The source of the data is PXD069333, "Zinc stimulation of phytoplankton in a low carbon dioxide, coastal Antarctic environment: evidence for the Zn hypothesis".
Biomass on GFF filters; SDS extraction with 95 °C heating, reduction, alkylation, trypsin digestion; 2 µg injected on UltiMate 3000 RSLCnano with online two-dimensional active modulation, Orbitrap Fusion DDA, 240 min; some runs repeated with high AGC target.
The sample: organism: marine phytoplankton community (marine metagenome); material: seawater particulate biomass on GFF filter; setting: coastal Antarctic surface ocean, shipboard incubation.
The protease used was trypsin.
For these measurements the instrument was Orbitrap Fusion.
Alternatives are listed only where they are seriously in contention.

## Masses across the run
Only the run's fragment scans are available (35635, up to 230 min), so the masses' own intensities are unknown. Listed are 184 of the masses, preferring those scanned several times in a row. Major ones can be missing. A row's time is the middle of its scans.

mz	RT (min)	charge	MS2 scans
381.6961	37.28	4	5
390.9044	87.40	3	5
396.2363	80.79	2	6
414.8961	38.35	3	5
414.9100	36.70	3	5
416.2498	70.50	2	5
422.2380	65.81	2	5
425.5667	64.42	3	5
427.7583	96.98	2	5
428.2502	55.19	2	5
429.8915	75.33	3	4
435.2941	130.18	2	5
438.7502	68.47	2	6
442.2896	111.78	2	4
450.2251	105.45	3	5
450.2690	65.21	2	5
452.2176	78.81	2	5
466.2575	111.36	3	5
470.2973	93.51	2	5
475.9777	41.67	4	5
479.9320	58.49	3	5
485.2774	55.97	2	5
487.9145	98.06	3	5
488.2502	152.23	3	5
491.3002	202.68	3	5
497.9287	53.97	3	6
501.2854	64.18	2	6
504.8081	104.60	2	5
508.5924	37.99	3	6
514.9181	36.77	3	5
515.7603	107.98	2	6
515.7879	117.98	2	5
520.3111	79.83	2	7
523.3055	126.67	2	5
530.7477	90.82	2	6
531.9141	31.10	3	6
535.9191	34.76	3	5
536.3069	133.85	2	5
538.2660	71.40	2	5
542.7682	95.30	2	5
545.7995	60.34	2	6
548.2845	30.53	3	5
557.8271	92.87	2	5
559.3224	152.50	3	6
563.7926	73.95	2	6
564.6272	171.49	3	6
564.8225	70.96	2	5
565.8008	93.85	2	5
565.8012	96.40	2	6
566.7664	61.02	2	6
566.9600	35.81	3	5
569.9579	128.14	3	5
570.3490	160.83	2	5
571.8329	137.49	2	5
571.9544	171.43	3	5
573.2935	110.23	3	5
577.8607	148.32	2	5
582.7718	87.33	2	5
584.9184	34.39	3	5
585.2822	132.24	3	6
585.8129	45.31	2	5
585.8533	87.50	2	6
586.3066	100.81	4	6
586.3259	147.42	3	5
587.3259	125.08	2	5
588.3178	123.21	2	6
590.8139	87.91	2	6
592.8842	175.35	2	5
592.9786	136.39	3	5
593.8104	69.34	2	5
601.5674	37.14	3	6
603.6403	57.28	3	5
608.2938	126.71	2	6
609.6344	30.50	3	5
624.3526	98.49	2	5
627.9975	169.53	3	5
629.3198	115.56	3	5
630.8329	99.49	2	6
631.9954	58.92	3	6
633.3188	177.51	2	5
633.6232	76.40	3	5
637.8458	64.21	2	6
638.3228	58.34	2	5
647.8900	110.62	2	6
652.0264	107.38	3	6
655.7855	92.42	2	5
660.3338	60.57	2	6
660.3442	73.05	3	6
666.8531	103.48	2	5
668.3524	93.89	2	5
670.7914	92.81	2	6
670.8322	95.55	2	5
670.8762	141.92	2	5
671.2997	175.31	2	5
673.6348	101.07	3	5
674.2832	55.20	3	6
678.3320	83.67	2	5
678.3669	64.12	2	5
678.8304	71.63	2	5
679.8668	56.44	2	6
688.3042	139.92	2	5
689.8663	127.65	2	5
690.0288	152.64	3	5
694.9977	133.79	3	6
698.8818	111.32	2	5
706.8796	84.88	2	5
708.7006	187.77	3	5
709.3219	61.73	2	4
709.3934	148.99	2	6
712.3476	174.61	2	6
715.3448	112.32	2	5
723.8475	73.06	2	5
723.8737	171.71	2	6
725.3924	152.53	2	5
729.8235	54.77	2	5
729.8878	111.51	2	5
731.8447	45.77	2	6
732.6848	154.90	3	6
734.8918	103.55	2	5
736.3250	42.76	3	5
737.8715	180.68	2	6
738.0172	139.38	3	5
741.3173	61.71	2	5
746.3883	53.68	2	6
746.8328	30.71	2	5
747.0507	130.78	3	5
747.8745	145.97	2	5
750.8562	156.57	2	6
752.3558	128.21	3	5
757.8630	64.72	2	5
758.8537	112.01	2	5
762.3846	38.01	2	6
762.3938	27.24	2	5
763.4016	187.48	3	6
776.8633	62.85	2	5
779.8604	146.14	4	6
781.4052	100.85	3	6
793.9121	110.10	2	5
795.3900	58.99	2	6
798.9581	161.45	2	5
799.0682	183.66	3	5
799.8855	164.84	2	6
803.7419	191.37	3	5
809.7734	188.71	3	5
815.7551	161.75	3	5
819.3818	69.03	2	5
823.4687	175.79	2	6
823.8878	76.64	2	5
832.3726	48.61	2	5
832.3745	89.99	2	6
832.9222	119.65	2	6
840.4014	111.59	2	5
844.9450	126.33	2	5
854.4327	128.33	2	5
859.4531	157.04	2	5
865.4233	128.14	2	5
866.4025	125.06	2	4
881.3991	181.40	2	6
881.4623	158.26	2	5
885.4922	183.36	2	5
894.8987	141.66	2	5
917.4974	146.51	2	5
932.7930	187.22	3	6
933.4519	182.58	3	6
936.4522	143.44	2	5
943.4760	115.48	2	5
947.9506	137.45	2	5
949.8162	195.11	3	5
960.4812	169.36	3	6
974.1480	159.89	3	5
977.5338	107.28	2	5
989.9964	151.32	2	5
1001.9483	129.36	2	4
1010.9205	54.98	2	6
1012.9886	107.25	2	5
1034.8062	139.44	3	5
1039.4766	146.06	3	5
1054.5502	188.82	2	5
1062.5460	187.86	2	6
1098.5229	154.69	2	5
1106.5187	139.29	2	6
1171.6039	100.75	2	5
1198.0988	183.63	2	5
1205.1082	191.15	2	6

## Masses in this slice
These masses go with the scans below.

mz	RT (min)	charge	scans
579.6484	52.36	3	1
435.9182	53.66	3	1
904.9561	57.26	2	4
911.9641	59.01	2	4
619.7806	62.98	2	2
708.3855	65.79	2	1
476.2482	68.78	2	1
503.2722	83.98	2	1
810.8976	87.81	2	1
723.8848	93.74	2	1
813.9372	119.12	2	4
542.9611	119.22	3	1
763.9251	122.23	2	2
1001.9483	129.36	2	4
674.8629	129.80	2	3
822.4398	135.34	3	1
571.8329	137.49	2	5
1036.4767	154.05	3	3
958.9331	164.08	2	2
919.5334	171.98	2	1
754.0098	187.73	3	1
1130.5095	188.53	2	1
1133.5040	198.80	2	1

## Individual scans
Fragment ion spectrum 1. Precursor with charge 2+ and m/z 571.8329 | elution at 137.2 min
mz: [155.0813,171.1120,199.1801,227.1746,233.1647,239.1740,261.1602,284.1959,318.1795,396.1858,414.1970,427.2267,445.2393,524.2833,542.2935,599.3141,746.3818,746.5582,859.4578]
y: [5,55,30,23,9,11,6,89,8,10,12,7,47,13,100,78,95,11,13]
Peptide: GILLFGPPGSGK (prob. 0.99)
Identified fragments:
m/z 445.2393: y5
m/z 542.2935: y6
m/z 599.3141: y7
m/z 746.3818: y8
m/z 859.4578: y9
m/z 171.1120: b2
m/z 284.1959: b3
m/z 427.2267: y5-H2O
m/z 524.2833: y6-H2O
m/z 155.0813: GP internal
m/z 199.1801: IL-CO internal
m/z 227.1746: IL internal
m/z 233.1647: LF-CO internal
m/z 261.1602: LF internal
m/z 318.1795: LFG internal
m/z 396.1858: PPGSG internal

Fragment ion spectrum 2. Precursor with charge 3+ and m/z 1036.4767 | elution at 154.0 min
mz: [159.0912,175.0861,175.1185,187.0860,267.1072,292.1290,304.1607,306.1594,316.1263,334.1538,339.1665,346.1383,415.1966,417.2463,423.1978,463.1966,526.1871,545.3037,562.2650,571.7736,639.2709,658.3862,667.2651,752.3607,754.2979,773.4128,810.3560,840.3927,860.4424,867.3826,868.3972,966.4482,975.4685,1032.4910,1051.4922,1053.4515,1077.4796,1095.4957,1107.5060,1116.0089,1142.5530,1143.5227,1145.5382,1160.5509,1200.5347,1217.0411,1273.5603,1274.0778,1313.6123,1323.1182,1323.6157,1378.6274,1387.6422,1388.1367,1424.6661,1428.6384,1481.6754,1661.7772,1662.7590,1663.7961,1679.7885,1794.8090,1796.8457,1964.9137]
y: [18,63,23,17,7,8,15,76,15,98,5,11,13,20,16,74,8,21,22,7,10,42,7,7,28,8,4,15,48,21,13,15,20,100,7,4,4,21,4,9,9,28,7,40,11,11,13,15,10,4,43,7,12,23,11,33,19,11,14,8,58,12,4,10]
Peptide: FWEVISDEHGIDPTGTYQGDSDLQLER (prob. 0.75)
Identified fragments:
m/z 175.1185: y1
m/z 304.1607: y2
m/z 417.2463: y3
m/z 545.3037: y4
m/z 658.3862: y5
m/z 773.4128: y6
m/z 860.4424: y7
m/z 975.4685: y8
m/z 1032.4910: y9
m/z 1160.5509: y10
m/z 1323.6157: y11
m/z 1424.6661: y12
m/z 1481.6754: y13
m/z 1679.7885: y15
m/z 840.3927: y15(2+)
m/z 1794.8090: y16
m/z 1964.9137: y18
m/z 1051.4922: y19(2+)
m/z 1116.0089: y20(2+)
m/z 1217.0411: y22(2+)
m/z 1323.1182: y24(2+)
m/z 1387.6422: y25(2+)
m/z 334.1538: b2
m/z 463.1966: b3
m/z 562.2650: b4
m/z 1200.5347: b10
m/z 1313.6123: b11
m/z 1428.6384: b12
m/z 571.7736: y10-H2O(2+)
m/z 1661.7772: y15-H2O
m/z 1662.7590: y15-NH3
m/z 1107.5060: y20-NH3(2+)
m/z 1378.6274: y25-H2O(2+)
m/z 306.1594: a2
m/z 267.1072: EH internal
m/z 292.1290: YQ internal
m/z 316.1263: WE internal
m/z 415.1966: WEV internal
m/z 423.1978: HGID internal
m/z 159.0912: imm W
m/z 1388.1367: y25(2+) 13C

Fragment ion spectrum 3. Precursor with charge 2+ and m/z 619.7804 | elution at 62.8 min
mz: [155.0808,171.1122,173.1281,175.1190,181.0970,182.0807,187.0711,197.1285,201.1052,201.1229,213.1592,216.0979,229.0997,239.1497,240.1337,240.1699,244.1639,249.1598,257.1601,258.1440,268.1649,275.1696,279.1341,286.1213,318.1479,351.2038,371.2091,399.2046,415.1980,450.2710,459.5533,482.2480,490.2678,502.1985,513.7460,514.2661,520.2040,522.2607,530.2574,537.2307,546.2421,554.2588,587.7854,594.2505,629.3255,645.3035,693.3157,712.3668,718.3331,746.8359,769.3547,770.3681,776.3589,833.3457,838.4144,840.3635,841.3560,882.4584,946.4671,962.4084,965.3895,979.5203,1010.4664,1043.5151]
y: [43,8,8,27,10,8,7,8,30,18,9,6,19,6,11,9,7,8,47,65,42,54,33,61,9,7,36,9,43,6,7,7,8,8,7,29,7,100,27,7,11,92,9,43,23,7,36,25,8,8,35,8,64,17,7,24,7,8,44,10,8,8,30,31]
Peptide: MPGIM(ox)VGM(ox)DQK (prob. 0.99)
Identified fragments:
m/z 275.1696: y2
m/z 537.2307: y4
m/z 594.2505: y5
m/z 693.3157: y6
m/z 840.3635: y7
m/z 1010.4664: y9
m/z 554.2588: y10(2+)
m/z 229.0997: b2
m/z 286.1213: b3
m/z 399.2046: b4
m/z 546.2421: b5
m/z 645.3035: b6
m/z 257.1601: y2-H2O
m/z 258.1440: y2-NH3
m/z 520.2040: y4-NH3
m/z 530.2574: y5-CH4SO
m/z 629.3255: y6-CH4SO
m/z 776.3589: y7-CH4SO
m/z 946.4671: y9-CH4SO
m/z 1043.5151: y10-CH4SO
m/z 522.2607: y10-CH4SO(2+)
m/z 201.1052: a2
m/z 371.2091: a4
m/z 268.1649: PGI internal
m/z 318.1479: GIM(ox) internal
m/z 415.1980: PGIM(ox) internal
m/z 514.2661: PGIM(ox)V internal

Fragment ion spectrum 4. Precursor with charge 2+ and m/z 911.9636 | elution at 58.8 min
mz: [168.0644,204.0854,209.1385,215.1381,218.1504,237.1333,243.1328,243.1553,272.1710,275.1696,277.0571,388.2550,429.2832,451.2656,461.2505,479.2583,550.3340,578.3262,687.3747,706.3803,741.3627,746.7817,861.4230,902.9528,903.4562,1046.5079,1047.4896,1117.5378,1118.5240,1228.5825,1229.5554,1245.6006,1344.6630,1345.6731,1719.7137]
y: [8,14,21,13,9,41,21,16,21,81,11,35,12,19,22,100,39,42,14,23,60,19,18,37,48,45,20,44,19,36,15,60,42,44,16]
Peptide: EIVHVQAGQC(pam)GNQIGAK (prob. 0.90)
Identified fragments:
m/z 218.1504: y2
m/z 275.1696: y3
m/z 388.2550: y4
m/z 687.3747: y7
m/z 861.4230: y8
m/z 1046.5079: y10
m/z 1117.5378: y11
m/z 1245.6006: y12
m/z 1344.6630: y13
m/z 741.3627: y14(2+)
m/z 243.1328: b2
m/z 479.2583: b4
m/z 578.3262: b5
m/z 706.3803: b6
m/z 1228.5825: y12-NH3
m/z 461.2505: b4-H2O
m/z 1118.5240: b10-H2O
m/z 215.1381: a2
m/z 451.2656: a4
m/z 550.3340: a5
m/z 902.9528: prec-H2O(2+)
m/z 903.4562: prec-NH3(2+)
m/z 209.1385: VH-CO internal
m/z 237.1333: VH internal
m/z 1345.6731: y13 13C

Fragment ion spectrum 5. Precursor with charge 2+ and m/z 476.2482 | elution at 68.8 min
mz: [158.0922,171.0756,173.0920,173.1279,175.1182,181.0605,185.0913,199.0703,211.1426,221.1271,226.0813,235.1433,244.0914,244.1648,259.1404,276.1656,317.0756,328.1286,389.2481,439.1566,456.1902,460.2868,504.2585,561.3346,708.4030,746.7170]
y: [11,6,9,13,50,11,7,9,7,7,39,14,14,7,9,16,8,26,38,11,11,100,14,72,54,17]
Peptide: ENFTALTR (prob. 0.99)
Identified fragments:
m/z 175.1182: y1
m/z 276.1656: y2
m/z 389.2481: y3
m/z 460.2868: y4
m/z 561.3346: y5
m/z 708.4030: y6
m/z 244.0914: b2
m/z 158.0922: y1-NH3
m/z 259.1404: y2-NH3
m/z 226.0813: b2-H2O
m/z 173.0920: TA internal

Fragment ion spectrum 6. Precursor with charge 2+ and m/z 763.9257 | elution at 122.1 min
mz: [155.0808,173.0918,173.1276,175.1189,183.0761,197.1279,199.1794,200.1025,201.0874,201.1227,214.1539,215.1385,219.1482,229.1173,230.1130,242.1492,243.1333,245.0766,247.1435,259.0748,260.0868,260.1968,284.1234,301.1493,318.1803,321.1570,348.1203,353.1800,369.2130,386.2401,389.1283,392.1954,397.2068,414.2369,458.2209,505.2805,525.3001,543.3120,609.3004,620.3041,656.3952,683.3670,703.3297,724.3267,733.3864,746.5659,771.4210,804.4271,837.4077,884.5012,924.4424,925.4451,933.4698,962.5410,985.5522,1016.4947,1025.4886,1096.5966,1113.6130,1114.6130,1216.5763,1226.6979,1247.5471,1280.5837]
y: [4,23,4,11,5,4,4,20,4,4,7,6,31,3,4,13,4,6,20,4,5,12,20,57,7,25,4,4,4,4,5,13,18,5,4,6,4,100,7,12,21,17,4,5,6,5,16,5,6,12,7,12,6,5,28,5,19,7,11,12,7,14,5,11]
Peptide: TAQIQTLDIPGEIK (prob. 0.99)
Identified fragments:
m/z 260.1968: y2
m/z 543.3120: y5
m/z 656.3952: y6
m/z 771.4210: y7
m/z 884.5012: y8
m/z 985.5522: y9
m/z 1113.6130: y10
m/z 1226.6979: y11
m/z 173.0918: b2
m/z 301.1493: b3
m/z 414.2369: b4
m/z 525.3001: y5-H2O
m/z 1096.5966: y10-NH3
m/z 155.0808: b2-H2O
m/z 284.1234: b3-NH3
m/z 397.2068: b4-NH3
m/z 386.2401: a4
m/z 197.1279: TL-H2O internal
m/z 200.1025: AQ internal
m/z 201.1227: LD-CO internal
m/z 214.1539: QI-CO internal
m/z 215.1385: TL internal
m/z 229.1173: LD internal
m/z 230.1130: QT internal
m/z 242.1492: QI internal
m/z 243.1333: EI internal
m/z 458.2209: QTLD internal
m/z 1114.6130: y10 13C

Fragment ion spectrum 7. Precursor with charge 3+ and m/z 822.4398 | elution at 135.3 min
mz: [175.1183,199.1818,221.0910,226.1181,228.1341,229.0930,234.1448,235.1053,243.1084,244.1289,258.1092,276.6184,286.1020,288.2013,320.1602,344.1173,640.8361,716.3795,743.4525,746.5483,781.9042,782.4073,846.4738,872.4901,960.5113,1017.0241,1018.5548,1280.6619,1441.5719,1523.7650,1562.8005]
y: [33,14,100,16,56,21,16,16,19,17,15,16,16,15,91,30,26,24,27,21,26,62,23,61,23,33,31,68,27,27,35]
Peptide: YGVINLDKPANPSSHEVVAWIR (prob. 0.90)
Identified fragments:
m/z 175.1183: y1
m/z 288.2013: y2
m/z 743.4525: y6
m/z 872.4901: y7
m/z 1280.6619: y11
m/z 640.8361: y11(2+)
m/z 1562.8005: y14
m/z 781.9042: y14(2+)
m/z 1017.0241: y18(2+)
m/z 221.0910: b2
m/z 320.1602: b3
m/z 228.1341: IN internal
m/z 244.1289: DK internal

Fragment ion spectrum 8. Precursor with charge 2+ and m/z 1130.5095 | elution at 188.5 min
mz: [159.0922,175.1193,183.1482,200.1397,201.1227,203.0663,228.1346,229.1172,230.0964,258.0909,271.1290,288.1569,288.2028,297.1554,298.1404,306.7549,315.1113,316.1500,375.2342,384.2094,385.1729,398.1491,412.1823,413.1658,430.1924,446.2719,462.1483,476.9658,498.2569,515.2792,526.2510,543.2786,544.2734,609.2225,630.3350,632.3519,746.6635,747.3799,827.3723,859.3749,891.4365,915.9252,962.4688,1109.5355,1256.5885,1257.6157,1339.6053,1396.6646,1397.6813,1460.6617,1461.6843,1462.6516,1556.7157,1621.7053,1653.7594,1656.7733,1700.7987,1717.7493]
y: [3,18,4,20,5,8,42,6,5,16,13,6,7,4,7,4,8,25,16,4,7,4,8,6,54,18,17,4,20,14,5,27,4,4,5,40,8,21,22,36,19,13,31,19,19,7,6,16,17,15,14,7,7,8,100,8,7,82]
Peptide: no peptide assigned

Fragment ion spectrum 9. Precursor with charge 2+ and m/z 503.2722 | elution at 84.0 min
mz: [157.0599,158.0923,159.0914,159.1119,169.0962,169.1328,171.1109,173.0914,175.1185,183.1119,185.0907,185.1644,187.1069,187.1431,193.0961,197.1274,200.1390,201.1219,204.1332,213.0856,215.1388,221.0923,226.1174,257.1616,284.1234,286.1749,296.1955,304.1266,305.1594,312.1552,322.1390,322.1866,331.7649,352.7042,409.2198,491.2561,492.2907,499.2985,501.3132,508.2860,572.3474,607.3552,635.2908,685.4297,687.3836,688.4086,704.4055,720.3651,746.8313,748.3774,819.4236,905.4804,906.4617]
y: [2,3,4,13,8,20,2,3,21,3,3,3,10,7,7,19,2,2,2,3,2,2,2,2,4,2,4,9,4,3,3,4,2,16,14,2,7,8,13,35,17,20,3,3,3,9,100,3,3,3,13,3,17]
Peptide: VSDPVVSFR (prob. 0.99)
Identified fragments:
m/z 175.1185: y1
m/z 322.1866: y2
m/z 409.2198: y3
m/z 508.2860: y4
m/z 607.3552: y5
m/z 704.4055: y6
m/z 352.7042: y6(2+)
m/z 819.4236: y7
m/z 906.4617: y8
m/z 187.1069: b2
m/z 158.0923: y1-NH3
m/z 305.1594: y2-NH3
m/z 491.2561: y4-NH3
m/z 687.3836: y6-NH3
m/z 169.0962: b2-H2O
m/z 284.1234: b3-H2O
m/z 159.1119: a2
m/z 169.1328: PV-CO internal
m/z 185.0907: DP-CO internal
m/z 197.1274: PV internal
m/z 213.0856: DP internal
m/z 286.1749: VVS internal
m/z 296.1955: PVV internal
m/z 312.1552: DPV internal

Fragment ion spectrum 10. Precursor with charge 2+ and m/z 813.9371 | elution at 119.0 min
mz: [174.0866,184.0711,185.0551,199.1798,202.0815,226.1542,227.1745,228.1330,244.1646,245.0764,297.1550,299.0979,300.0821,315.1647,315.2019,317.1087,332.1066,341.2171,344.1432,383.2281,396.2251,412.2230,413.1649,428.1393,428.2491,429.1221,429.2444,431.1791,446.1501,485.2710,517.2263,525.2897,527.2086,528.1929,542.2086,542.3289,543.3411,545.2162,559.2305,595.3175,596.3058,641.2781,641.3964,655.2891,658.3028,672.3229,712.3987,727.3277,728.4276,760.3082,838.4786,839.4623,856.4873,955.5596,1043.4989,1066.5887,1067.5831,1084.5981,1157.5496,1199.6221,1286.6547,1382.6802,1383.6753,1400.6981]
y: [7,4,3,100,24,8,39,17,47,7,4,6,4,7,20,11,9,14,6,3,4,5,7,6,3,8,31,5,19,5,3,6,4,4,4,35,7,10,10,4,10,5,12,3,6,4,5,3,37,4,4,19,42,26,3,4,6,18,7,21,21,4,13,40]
Peptide: IINSDEVQSVLNAPK (prob. 0.99)
Identified fragments:
m/z 244.1646: y2
m/z 315.2019: y3
m/z 429.2444: y4
m/z 542.3289: y5
m/z 641.3964: y6
m/z 728.4276: y7
m/z 856.4873: y8
m/z 955.5596: y9
m/z 1084.5981: y10
m/z 1199.6221: y11
m/z 1286.6547: y12
m/z 1400.6981: y13
m/z 227.1745: b2
m/z 341.2171: b3
m/z 428.2491: b4
m/z 672.3229: b6
m/z 226.1542: y2-H2O
m/z 838.4786: y8-H2O
m/z 839.4623: y8-NH3
m/z 1066.5887: y10-H2O
m/z 1382.6802: y13-H2O
m/z 1383.6753: y13-NH3
m/z 655.2891: b6-NH3
m/z 199.1798: a2
m/z 174.0866: NS-CO internal
m/z 184.0711: NS-H2O internal
m/z 202.0815: NS internal
m/z 228.1330: IN internal
m/z 245.0764: DE internal
m/z 297.1550: INS-H2O internal
m/z 299.0979: NSD-H2O internal
m/z 315.1647: INS internal
m/z 317.1087: NSD internal
m/z 332.1066: SDE internal
m/z 344.1432: DEV internal
m/z 396.2251: LNAP internal
m/z 431.1791: SDEV internal
m/z 446.1501: NSDE internal

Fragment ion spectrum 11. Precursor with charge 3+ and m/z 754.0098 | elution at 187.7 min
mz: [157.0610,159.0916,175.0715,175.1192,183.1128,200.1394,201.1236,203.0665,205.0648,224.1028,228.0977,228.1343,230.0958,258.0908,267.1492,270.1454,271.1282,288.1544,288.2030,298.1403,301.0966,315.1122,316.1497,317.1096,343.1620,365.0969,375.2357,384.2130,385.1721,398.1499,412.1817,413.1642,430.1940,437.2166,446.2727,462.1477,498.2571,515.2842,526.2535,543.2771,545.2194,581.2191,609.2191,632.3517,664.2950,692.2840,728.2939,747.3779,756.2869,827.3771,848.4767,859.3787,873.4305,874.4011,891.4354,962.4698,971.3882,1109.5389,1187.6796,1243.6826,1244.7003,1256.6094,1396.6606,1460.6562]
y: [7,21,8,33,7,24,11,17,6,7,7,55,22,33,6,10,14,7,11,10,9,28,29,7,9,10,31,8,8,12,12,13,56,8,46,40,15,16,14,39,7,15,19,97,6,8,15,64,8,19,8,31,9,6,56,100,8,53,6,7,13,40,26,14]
Peptide: not identified

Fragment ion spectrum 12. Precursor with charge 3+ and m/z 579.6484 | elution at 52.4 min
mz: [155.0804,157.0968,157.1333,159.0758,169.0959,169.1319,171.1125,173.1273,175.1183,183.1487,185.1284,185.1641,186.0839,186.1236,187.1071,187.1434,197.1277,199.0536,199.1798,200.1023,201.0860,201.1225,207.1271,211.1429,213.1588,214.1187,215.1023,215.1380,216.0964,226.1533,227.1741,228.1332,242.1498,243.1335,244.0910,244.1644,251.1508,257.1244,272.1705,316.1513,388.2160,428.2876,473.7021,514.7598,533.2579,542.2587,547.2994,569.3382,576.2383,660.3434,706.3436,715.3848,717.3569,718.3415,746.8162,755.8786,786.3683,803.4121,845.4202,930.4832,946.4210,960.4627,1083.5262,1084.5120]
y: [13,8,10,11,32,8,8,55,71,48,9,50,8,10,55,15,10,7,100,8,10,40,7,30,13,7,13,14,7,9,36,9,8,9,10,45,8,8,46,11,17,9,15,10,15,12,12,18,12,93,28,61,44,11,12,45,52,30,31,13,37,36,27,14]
Peptide: LLVGASIHTQPSDKDR (prob. 0.99)
Identified fragments:
m/z 175.1183: y1
m/z 533.2579: y4
m/z 717.3569: y6
m/z 845.4202: y7
m/z 1083.5262: y9
m/z 542.2587: y9(2+)
m/z 706.3436: y13(2+)
m/z 755.8786: y14(2+)
m/z 227.1741: b2
m/z 660.3434: b13(2+)
m/z 803.4121: y15-H2O(2+)
m/z 715.3848: b14-H2O(2+)
m/z 199.1798: a2
m/z 216.0964: GAS internal
m/z 228.1332: VGA internal

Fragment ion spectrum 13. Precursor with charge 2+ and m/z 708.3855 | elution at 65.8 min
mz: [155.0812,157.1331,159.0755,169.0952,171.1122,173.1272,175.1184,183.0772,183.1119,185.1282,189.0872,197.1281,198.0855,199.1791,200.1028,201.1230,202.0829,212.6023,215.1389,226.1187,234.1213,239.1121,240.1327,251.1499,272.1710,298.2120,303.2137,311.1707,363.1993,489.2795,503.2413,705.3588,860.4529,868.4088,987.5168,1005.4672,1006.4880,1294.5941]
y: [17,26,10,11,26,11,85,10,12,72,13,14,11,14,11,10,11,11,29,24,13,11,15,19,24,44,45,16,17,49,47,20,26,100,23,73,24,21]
Peptide: IALLHYTDGEKR (prob. 0.99)
Identified fragments:
m/z 175.1184: y1
m/z 303.2137: y2
m/z 489.2795: y4
m/z 705.3588: y6
m/z 868.4088: y7
m/z 1005.4672: y8
m/z 503.2413: y8(2+)
m/z 185.1282: b2
m/z 298.2120: b3
m/z 157.1331: a2
m/z 251.1499: LH internal

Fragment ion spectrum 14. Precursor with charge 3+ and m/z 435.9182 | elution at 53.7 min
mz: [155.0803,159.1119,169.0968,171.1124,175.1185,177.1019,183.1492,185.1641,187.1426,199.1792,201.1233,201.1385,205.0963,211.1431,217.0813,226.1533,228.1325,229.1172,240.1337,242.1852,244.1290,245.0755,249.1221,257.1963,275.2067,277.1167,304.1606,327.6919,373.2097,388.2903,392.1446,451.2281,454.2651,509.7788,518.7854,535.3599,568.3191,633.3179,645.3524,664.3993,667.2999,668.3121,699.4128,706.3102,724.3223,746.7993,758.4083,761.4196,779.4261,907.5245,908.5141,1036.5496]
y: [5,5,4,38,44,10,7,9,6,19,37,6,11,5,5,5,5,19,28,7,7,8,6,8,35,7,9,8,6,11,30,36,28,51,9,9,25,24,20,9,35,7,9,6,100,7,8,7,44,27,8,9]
Peptide: GLVEKDEFIKK (prob. 0.99)
Identified fragments:
m/z 275.2067: y2
m/z 388.2903: y3
m/z 535.3599: y4
m/z 664.3993: y5
m/z 779.4261: y6
m/z 907.5245: y7
m/z 454.2651: y7(2+)
m/z 518.7854: y8(2+)
m/z 568.3191: y9(2+)
m/z 171.1124: b2
m/z 257.1963: y2-H2O
m/z 761.4196: y6-H2O
m/z 509.7788: y8-H2O(2+)
m/z 242.1852: a3
m/z 392.1446: DEF internal

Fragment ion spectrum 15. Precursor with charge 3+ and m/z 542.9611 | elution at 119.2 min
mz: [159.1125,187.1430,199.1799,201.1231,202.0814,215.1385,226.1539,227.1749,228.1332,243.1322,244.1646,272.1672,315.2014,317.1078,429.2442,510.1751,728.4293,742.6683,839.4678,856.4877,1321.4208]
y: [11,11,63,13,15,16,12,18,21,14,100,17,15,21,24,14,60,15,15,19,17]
Same neutral mass as scan 10, in a different charge state and at about the same time. The peaks in common include scan 10's b2, y2, y3, y4, y7 and y8.
Peptide: IINSDEVQSVLNAPK (prob. 0.90)
Identified fragments:
m/z 244.1646: y2
m/z 315.2014: y3
m/z 429.2442: y4
m/z 728.4293: y7
m/z 856.4877: y8
m/z 227.1749: b2
m/z 226.1539: y2-H2O
m/z 839.4678: y8-NH3
m/z 199.1799: a2
m/z 202.0814: NS internal
m/z 228.1332: IN internal
m/z 317.1078: NSD internal

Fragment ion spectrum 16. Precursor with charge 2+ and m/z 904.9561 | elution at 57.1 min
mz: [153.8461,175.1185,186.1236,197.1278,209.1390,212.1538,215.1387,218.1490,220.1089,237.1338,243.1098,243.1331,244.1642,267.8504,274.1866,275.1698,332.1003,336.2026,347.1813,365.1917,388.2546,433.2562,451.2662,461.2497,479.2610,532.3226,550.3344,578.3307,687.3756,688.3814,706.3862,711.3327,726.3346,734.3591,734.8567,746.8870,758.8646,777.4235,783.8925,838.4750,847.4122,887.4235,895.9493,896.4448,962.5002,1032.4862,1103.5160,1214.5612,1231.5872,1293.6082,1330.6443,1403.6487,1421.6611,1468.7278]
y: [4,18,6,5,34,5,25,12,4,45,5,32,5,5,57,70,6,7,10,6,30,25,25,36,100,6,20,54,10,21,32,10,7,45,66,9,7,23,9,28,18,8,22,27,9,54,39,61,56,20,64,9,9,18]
Against scan 4, this peptide measures about 14.02 Da lighter. Recurring here: that scan's b2, b4, b5, b6, y2, y3, y4 and y7. Moved by the same mass: scan 4's y8 to 847.4122, y10 to 1032.4862, y11 to 1103.5160, y12 to 1231.5872, y13 to 1330.6443.
Peptide: EIVHVQAGQC(cam)GNQIGAK (prob. 0.99)
Identified fragments:
m/z 218.1490: y2
m/z 275.1698: y3
m/z 388.2546: y4
m/z 687.3756: y7
m/z 847.4122: y8
m/z 1032.4862: y10
m/z 1103.5160: y11
m/z 1231.5872: y12
m/z 1330.6443: y13
m/z 734.3591: y14(2+)
m/z 783.8925: y15(2+)
m/z 243.1331: b2
m/z 479.2610: b4
m/z 578.3307: b5
m/z 706.3862: b6
m/z 777.4235: b7
m/z 962.5002: b9
m/z 1293.6082: b12
m/z 1421.6611: b13
m/z 711.3327: b13(2+)
m/z 1214.5612: y12-NH3
m/z 461.2497: b4-H2O
m/z 688.3814: b6-H2O
m/z 1403.6487: b13-H2O
m/z 758.8646: b14-H2O(2+)
m/z 215.1387: a2
m/z 451.2662: a4
m/z 550.3344: a5
m/z 895.9493: prec-H2O(2+)
m/z 896.4448: prec-NH3(2+)
m/z 209.1390: VH-CO internal
m/z 237.1338: VH internal
m/z 243.1098: NQ internal
m/z 332.1003: C(cam)GN internal
m/z 336.2026: VHV internal
m/z 365.1917: HVQ internal
m/z 734.8567: y14(2+) 13C

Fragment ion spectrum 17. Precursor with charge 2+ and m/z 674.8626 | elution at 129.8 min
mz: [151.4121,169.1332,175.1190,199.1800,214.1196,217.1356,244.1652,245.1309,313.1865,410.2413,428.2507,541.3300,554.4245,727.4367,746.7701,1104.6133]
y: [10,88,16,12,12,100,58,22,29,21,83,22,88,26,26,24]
Peptide: IMETFSVIPSPK (prob. 0.90)
Identified fragments:
m/z 244.1652: y2
m/z 428.2507: y4
m/z 541.3300: y5
m/z 727.4367: y7
m/z 1104.6133: y10
m/z 245.1309: b2
m/z 313.1865: y3-H2O
m/z 410.2413: y4-H2O
m/z 217.1356: a2

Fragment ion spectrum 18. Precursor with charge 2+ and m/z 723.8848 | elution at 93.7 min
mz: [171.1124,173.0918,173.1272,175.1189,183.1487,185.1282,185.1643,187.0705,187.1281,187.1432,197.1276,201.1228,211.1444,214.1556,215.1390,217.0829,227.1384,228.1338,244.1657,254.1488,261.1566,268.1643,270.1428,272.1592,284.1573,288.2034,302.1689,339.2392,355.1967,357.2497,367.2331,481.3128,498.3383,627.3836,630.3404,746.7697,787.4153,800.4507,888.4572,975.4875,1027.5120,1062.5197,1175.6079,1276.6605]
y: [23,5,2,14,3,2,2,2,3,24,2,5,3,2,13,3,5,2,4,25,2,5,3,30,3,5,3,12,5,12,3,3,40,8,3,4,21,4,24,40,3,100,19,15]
Peptide: VATLSSTC(cam)EPILR (prob. 0.99)
Identified fragments:
m/z 175.1189: y1
m/z 288.2034: y2
m/z 498.3383: y4
m/z 627.3836: y5
m/z 787.4153: y6
m/z 888.4572: y7
m/z 975.4875: y8
m/z 1062.5197: y9
m/z 1175.6079: y10
m/z 1276.6605: y11
m/z 171.1124: b2
m/z 272.1592: b3
m/z 481.3128: y4-NH3
m/z 254.1488: b3-H2O
m/z 367.2331: b4-H2O
m/z 244.1657: a3
m/z 173.0918: AT internal
m/z 173.1272: LS-CO internal
m/z 183.1487: PI-CO internal
m/z 187.1432: TL-CO internal
m/z 197.1276: TL-H2O internal
m/z 201.1228: LS internal
m/z 211.1444: PI internal
m/z 215.1390: TL internal
m/z 284.1573: TLS-H2O internal
m/z 302.1689: TLS internal

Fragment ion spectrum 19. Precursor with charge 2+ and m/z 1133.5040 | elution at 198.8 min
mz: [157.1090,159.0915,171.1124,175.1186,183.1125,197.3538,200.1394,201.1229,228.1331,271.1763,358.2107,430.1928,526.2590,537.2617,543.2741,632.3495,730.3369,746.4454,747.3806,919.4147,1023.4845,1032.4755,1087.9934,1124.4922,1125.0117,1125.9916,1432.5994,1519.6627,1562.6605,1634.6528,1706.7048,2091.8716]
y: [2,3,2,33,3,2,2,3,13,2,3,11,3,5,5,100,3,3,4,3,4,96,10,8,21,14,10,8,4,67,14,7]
Peptide: SDINLPC(cam)GM(ox)FFAQDWASLR with a sodium ion in place of a proton (+21.982 Da) (unlocalised) (prob. 0.40)
Identified fragments:
m/z 175.1186: y1
m/z 632.3495: y5
m/z 1032.4755: y17(2+)
m/z 430.1928: b4
m/z 543.2741: b5
m/z 1634.6528: b14
m/z 2091.8716: b18
m/z 157.1090: y1-H2O
m/z 271.1763: y2-NH3
m/z 358.2107: y3-NH3
m/z 1706.7048: y14-NH3
m/z 1124.4922: prec-H2O(2+)
m/z 183.1125: SL-H2O internal
m/z 200.1394: IN-CO internal
m/z 201.1229: SL internal
m/z 228.1331: IN internal
m/z 159.0915: imm W

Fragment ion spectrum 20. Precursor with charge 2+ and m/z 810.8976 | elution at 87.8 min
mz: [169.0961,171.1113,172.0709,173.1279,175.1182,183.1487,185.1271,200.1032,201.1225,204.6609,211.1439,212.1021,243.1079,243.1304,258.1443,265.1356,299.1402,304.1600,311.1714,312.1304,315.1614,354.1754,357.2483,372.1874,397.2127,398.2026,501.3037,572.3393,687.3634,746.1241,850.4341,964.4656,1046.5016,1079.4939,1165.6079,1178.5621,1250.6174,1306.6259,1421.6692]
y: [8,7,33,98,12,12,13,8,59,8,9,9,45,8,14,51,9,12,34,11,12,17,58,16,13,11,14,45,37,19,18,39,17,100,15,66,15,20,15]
Peptide: SLNGAVDNYDAGSPIK (prob. 0.99)
Identified fragments:
m/z 357.2483: y3
m/z 501.3037: y5
m/z 572.3393: y6
m/z 687.3634: y7
m/z 850.4341: y8
m/z 964.4656: y9
m/z 1079.4939: y10
m/z 1178.5621: y11
m/z 1306.6259: y13
m/z 201.1225: b2
m/z 315.1614: b3
m/z 372.1874: b4
m/z 354.1754: b4-H2O
m/z 173.1279: a2
m/z 171.1113: AV internal
m/z 172.0709: NG internal
m/z 183.1487: PI-CO internal
m/z 211.1439: PI internal
m/z 243.1079: NGA internal

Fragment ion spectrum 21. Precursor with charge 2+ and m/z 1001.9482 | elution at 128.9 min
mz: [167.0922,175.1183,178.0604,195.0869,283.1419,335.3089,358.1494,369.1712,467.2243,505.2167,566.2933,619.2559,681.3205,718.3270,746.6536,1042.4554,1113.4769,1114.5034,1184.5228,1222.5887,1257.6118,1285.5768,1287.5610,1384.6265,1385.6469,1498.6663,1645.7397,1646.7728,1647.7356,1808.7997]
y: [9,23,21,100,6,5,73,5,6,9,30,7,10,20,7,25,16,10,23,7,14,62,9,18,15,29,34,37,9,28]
Peptide: GHYFNVTAGTME(me)DVYER (prob. 0.70); GHYFNVTAGTMED(me)VYER (prob. 0.10)
Identified fragments under the best match:
m/z 175.1183: y1
m/z 467.2243: y3
m/z 566.2933: y4
m/z 681.3205: y5
m/z 1113.4769: y9
m/z 1184.5228: y10
m/z 1285.5768: y11
m/z 1384.6265: y12
m/z 1498.6663: y13
m/z 1645.7397: y14
m/z 1808.7997: y15
m/z 195.0869: b2
m/z 358.1494: b3
m/z 505.2167: b4
m/z 619.2559: b5
m/z 718.3270: b6
m/z 167.0922: a2

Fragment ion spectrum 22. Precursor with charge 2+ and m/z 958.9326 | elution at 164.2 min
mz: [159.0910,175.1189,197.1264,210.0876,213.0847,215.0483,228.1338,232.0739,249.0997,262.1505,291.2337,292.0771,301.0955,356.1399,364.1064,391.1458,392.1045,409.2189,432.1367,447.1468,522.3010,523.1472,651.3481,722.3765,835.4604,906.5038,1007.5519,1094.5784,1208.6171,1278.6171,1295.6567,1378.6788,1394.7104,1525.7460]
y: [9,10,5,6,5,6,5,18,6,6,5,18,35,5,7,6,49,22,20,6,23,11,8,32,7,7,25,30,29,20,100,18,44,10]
Peptide: AC(cam)C(cam)MISNSTAIAEVFSR (prob. 0.85)
Identified fragments:
m/z 175.1189: y1
m/z 262.1505: y2
m/z 409.2189: y3
m/z 1394.7104: y13
m/z 1525.7460: y14
m/z 232.0739: b2
m/z 392.1045: b3
m/z 523.1472: b4
m/z 364.1064: a3

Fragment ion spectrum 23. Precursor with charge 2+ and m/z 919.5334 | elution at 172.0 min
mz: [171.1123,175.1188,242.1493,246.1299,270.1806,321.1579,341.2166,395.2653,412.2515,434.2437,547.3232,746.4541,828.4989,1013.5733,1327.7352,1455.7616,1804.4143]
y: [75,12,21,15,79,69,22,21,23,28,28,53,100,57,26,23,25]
Peptide: VAVLGAAGGIGQPLSLLC(pam)K (prob. 0.40)
Identified fragments:
m/z 321.1579: y2
m/z 434.2437: y3
m/z 547.3232: y4
m/z 1327.7352: y13
m/z 171.1123: b2
m/z 270.1806: b3
m/z 242.1493: LGA internal
m/z 341.2166: AVLG internal

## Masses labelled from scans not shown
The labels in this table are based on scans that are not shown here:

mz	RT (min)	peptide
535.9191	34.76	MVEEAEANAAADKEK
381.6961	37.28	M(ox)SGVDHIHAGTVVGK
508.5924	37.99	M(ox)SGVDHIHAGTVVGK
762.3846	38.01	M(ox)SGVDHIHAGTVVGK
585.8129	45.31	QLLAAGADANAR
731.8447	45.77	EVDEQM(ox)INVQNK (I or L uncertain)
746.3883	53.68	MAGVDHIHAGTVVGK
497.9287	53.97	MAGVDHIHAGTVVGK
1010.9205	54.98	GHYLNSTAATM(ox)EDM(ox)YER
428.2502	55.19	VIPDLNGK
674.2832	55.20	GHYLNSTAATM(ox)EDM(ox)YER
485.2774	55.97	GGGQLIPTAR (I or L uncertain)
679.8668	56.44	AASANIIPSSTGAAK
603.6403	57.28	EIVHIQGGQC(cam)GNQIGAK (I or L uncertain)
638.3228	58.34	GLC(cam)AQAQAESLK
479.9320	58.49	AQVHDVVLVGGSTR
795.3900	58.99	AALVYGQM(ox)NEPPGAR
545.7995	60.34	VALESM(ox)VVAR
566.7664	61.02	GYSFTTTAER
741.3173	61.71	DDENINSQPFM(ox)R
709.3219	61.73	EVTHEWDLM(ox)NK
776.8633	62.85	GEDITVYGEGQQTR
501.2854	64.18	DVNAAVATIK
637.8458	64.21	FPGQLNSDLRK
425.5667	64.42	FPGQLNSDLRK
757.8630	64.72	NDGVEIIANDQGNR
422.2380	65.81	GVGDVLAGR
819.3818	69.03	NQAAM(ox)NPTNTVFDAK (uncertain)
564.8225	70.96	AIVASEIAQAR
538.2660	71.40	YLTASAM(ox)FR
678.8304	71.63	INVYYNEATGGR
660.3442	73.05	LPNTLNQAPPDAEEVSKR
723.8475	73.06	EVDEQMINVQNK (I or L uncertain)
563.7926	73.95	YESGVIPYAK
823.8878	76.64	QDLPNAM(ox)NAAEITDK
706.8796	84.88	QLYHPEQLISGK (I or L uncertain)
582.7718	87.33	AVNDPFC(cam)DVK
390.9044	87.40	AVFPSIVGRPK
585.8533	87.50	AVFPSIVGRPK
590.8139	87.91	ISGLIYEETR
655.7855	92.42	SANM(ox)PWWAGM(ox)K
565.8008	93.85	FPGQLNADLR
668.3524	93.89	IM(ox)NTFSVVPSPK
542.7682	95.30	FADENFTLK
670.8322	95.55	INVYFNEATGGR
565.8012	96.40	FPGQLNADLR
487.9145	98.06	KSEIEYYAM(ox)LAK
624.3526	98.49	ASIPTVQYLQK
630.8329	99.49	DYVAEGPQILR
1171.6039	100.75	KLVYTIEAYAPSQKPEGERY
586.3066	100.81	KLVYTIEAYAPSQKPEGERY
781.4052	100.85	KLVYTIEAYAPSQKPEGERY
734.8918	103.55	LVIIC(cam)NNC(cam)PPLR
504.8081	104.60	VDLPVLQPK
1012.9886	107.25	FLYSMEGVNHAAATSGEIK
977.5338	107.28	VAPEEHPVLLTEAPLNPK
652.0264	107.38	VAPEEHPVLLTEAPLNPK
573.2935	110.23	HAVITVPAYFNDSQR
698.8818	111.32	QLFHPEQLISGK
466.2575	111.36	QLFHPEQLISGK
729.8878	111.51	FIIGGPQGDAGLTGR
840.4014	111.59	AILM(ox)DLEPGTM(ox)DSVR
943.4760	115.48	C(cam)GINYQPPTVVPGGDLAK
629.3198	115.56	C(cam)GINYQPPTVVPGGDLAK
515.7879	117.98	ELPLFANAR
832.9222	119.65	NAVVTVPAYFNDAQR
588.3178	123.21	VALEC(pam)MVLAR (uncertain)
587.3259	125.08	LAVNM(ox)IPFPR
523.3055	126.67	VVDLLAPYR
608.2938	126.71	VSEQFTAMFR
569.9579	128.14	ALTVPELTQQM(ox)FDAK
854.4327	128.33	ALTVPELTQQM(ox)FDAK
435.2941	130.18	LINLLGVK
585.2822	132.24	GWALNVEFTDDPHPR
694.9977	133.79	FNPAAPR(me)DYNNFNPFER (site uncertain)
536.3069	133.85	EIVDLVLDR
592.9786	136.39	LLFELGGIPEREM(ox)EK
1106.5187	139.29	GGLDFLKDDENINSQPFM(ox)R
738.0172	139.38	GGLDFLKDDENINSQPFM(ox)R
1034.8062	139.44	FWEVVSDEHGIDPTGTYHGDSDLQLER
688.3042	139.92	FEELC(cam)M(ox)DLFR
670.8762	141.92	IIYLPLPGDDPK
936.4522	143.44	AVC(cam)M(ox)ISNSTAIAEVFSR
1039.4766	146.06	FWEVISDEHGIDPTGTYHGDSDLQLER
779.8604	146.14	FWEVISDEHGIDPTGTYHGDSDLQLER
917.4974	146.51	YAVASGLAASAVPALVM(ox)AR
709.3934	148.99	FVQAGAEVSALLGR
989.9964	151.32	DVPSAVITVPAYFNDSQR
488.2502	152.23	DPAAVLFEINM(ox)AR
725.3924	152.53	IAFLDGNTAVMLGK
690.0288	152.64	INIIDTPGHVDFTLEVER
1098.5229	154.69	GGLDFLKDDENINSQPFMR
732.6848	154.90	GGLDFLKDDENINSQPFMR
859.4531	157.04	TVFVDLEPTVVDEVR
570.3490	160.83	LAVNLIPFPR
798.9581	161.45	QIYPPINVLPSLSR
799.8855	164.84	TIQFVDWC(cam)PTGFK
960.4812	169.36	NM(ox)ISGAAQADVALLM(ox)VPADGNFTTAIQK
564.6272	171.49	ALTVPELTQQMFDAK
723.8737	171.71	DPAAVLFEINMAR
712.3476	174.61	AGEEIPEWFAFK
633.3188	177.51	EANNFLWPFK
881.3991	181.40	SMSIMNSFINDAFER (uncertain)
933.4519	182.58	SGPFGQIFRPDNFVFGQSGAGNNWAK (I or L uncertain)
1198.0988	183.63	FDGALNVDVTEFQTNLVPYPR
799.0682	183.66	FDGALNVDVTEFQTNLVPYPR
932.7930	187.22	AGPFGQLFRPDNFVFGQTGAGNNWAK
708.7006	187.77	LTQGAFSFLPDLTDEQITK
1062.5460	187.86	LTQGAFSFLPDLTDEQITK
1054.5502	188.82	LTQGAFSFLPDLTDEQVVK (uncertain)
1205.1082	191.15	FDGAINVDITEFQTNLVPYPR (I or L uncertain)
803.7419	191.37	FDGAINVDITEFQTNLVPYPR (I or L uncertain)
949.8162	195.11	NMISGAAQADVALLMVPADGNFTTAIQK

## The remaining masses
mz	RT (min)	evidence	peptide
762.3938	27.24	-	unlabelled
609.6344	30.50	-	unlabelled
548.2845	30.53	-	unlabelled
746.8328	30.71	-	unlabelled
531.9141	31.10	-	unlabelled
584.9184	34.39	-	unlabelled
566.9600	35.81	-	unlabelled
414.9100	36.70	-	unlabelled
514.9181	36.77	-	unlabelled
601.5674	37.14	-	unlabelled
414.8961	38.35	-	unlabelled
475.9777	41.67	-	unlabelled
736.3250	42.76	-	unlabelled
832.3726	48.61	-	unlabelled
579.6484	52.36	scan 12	LLVGASIHTQPSDKDR
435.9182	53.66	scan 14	GLVEKDEFIKK
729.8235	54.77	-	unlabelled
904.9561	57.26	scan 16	EIVHVQAGQC(cam)GNQIGAK
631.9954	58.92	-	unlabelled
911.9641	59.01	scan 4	EIVHVQAGQC(pam)GNQIGAK
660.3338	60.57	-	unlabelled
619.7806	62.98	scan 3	MPGIM(ox)VGM(ox)DQK
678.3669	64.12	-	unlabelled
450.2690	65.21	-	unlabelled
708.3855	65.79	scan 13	IALLHYTDGEKR
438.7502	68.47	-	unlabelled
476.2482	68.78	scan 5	ENFTALTR
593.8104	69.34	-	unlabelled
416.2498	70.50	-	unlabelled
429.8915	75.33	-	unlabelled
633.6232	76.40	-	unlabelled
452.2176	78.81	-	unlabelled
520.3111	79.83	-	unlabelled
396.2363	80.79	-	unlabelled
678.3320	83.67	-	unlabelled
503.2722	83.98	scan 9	VSDPVVSFR
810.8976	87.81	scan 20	SLNGAVDNYDAGSPIK
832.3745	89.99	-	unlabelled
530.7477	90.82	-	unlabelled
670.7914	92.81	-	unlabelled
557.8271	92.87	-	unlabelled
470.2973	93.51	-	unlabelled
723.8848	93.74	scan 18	VATLSSTC(cam)EPILR
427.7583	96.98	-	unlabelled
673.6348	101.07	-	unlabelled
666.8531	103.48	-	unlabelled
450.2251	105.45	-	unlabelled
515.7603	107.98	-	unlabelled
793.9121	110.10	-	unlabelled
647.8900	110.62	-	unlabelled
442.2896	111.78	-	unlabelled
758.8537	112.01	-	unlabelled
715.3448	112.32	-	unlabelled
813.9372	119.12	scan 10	IINSDEVQSVLNAPK
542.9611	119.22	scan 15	IINSDEVQSVLNAPK
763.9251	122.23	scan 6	TAQIQTLDIPGEIK
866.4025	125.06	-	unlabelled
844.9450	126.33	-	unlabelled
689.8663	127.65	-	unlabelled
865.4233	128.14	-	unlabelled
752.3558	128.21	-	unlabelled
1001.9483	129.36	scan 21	GHYFNVTAGTME(me)DVYER (uncertain)
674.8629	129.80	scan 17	IMETFSVIPSPK
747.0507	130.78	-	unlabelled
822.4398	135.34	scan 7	YGVINLDKPANPSSHEVVAWIR
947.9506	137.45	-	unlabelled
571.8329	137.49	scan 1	GILLFGPPGSGK
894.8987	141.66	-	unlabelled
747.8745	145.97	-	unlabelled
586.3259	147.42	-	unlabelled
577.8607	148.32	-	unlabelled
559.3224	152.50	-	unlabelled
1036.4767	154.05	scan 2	FWEVISDEHGIDPTGTYQGDSDLQLER (uncertain)
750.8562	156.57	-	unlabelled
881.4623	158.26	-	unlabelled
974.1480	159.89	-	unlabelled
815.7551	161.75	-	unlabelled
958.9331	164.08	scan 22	AC(cam)C(cam)MISNSTAIAEVFSR
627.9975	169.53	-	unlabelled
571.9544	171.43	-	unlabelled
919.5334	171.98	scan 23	VAVLGAAGGIGQPLSLLC(pam)K (only a guess)
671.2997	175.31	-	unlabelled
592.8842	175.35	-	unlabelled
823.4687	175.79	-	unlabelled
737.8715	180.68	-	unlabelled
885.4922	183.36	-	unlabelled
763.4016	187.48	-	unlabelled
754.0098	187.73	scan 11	unlabelled
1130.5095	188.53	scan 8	unlabelled
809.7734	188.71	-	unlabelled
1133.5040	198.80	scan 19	SDINLPC(cam)GM(ox)FFAQDWASLR, carrying a sodium ion in place of a proton (+21.982 Da) at an undetermined site (only a guess)
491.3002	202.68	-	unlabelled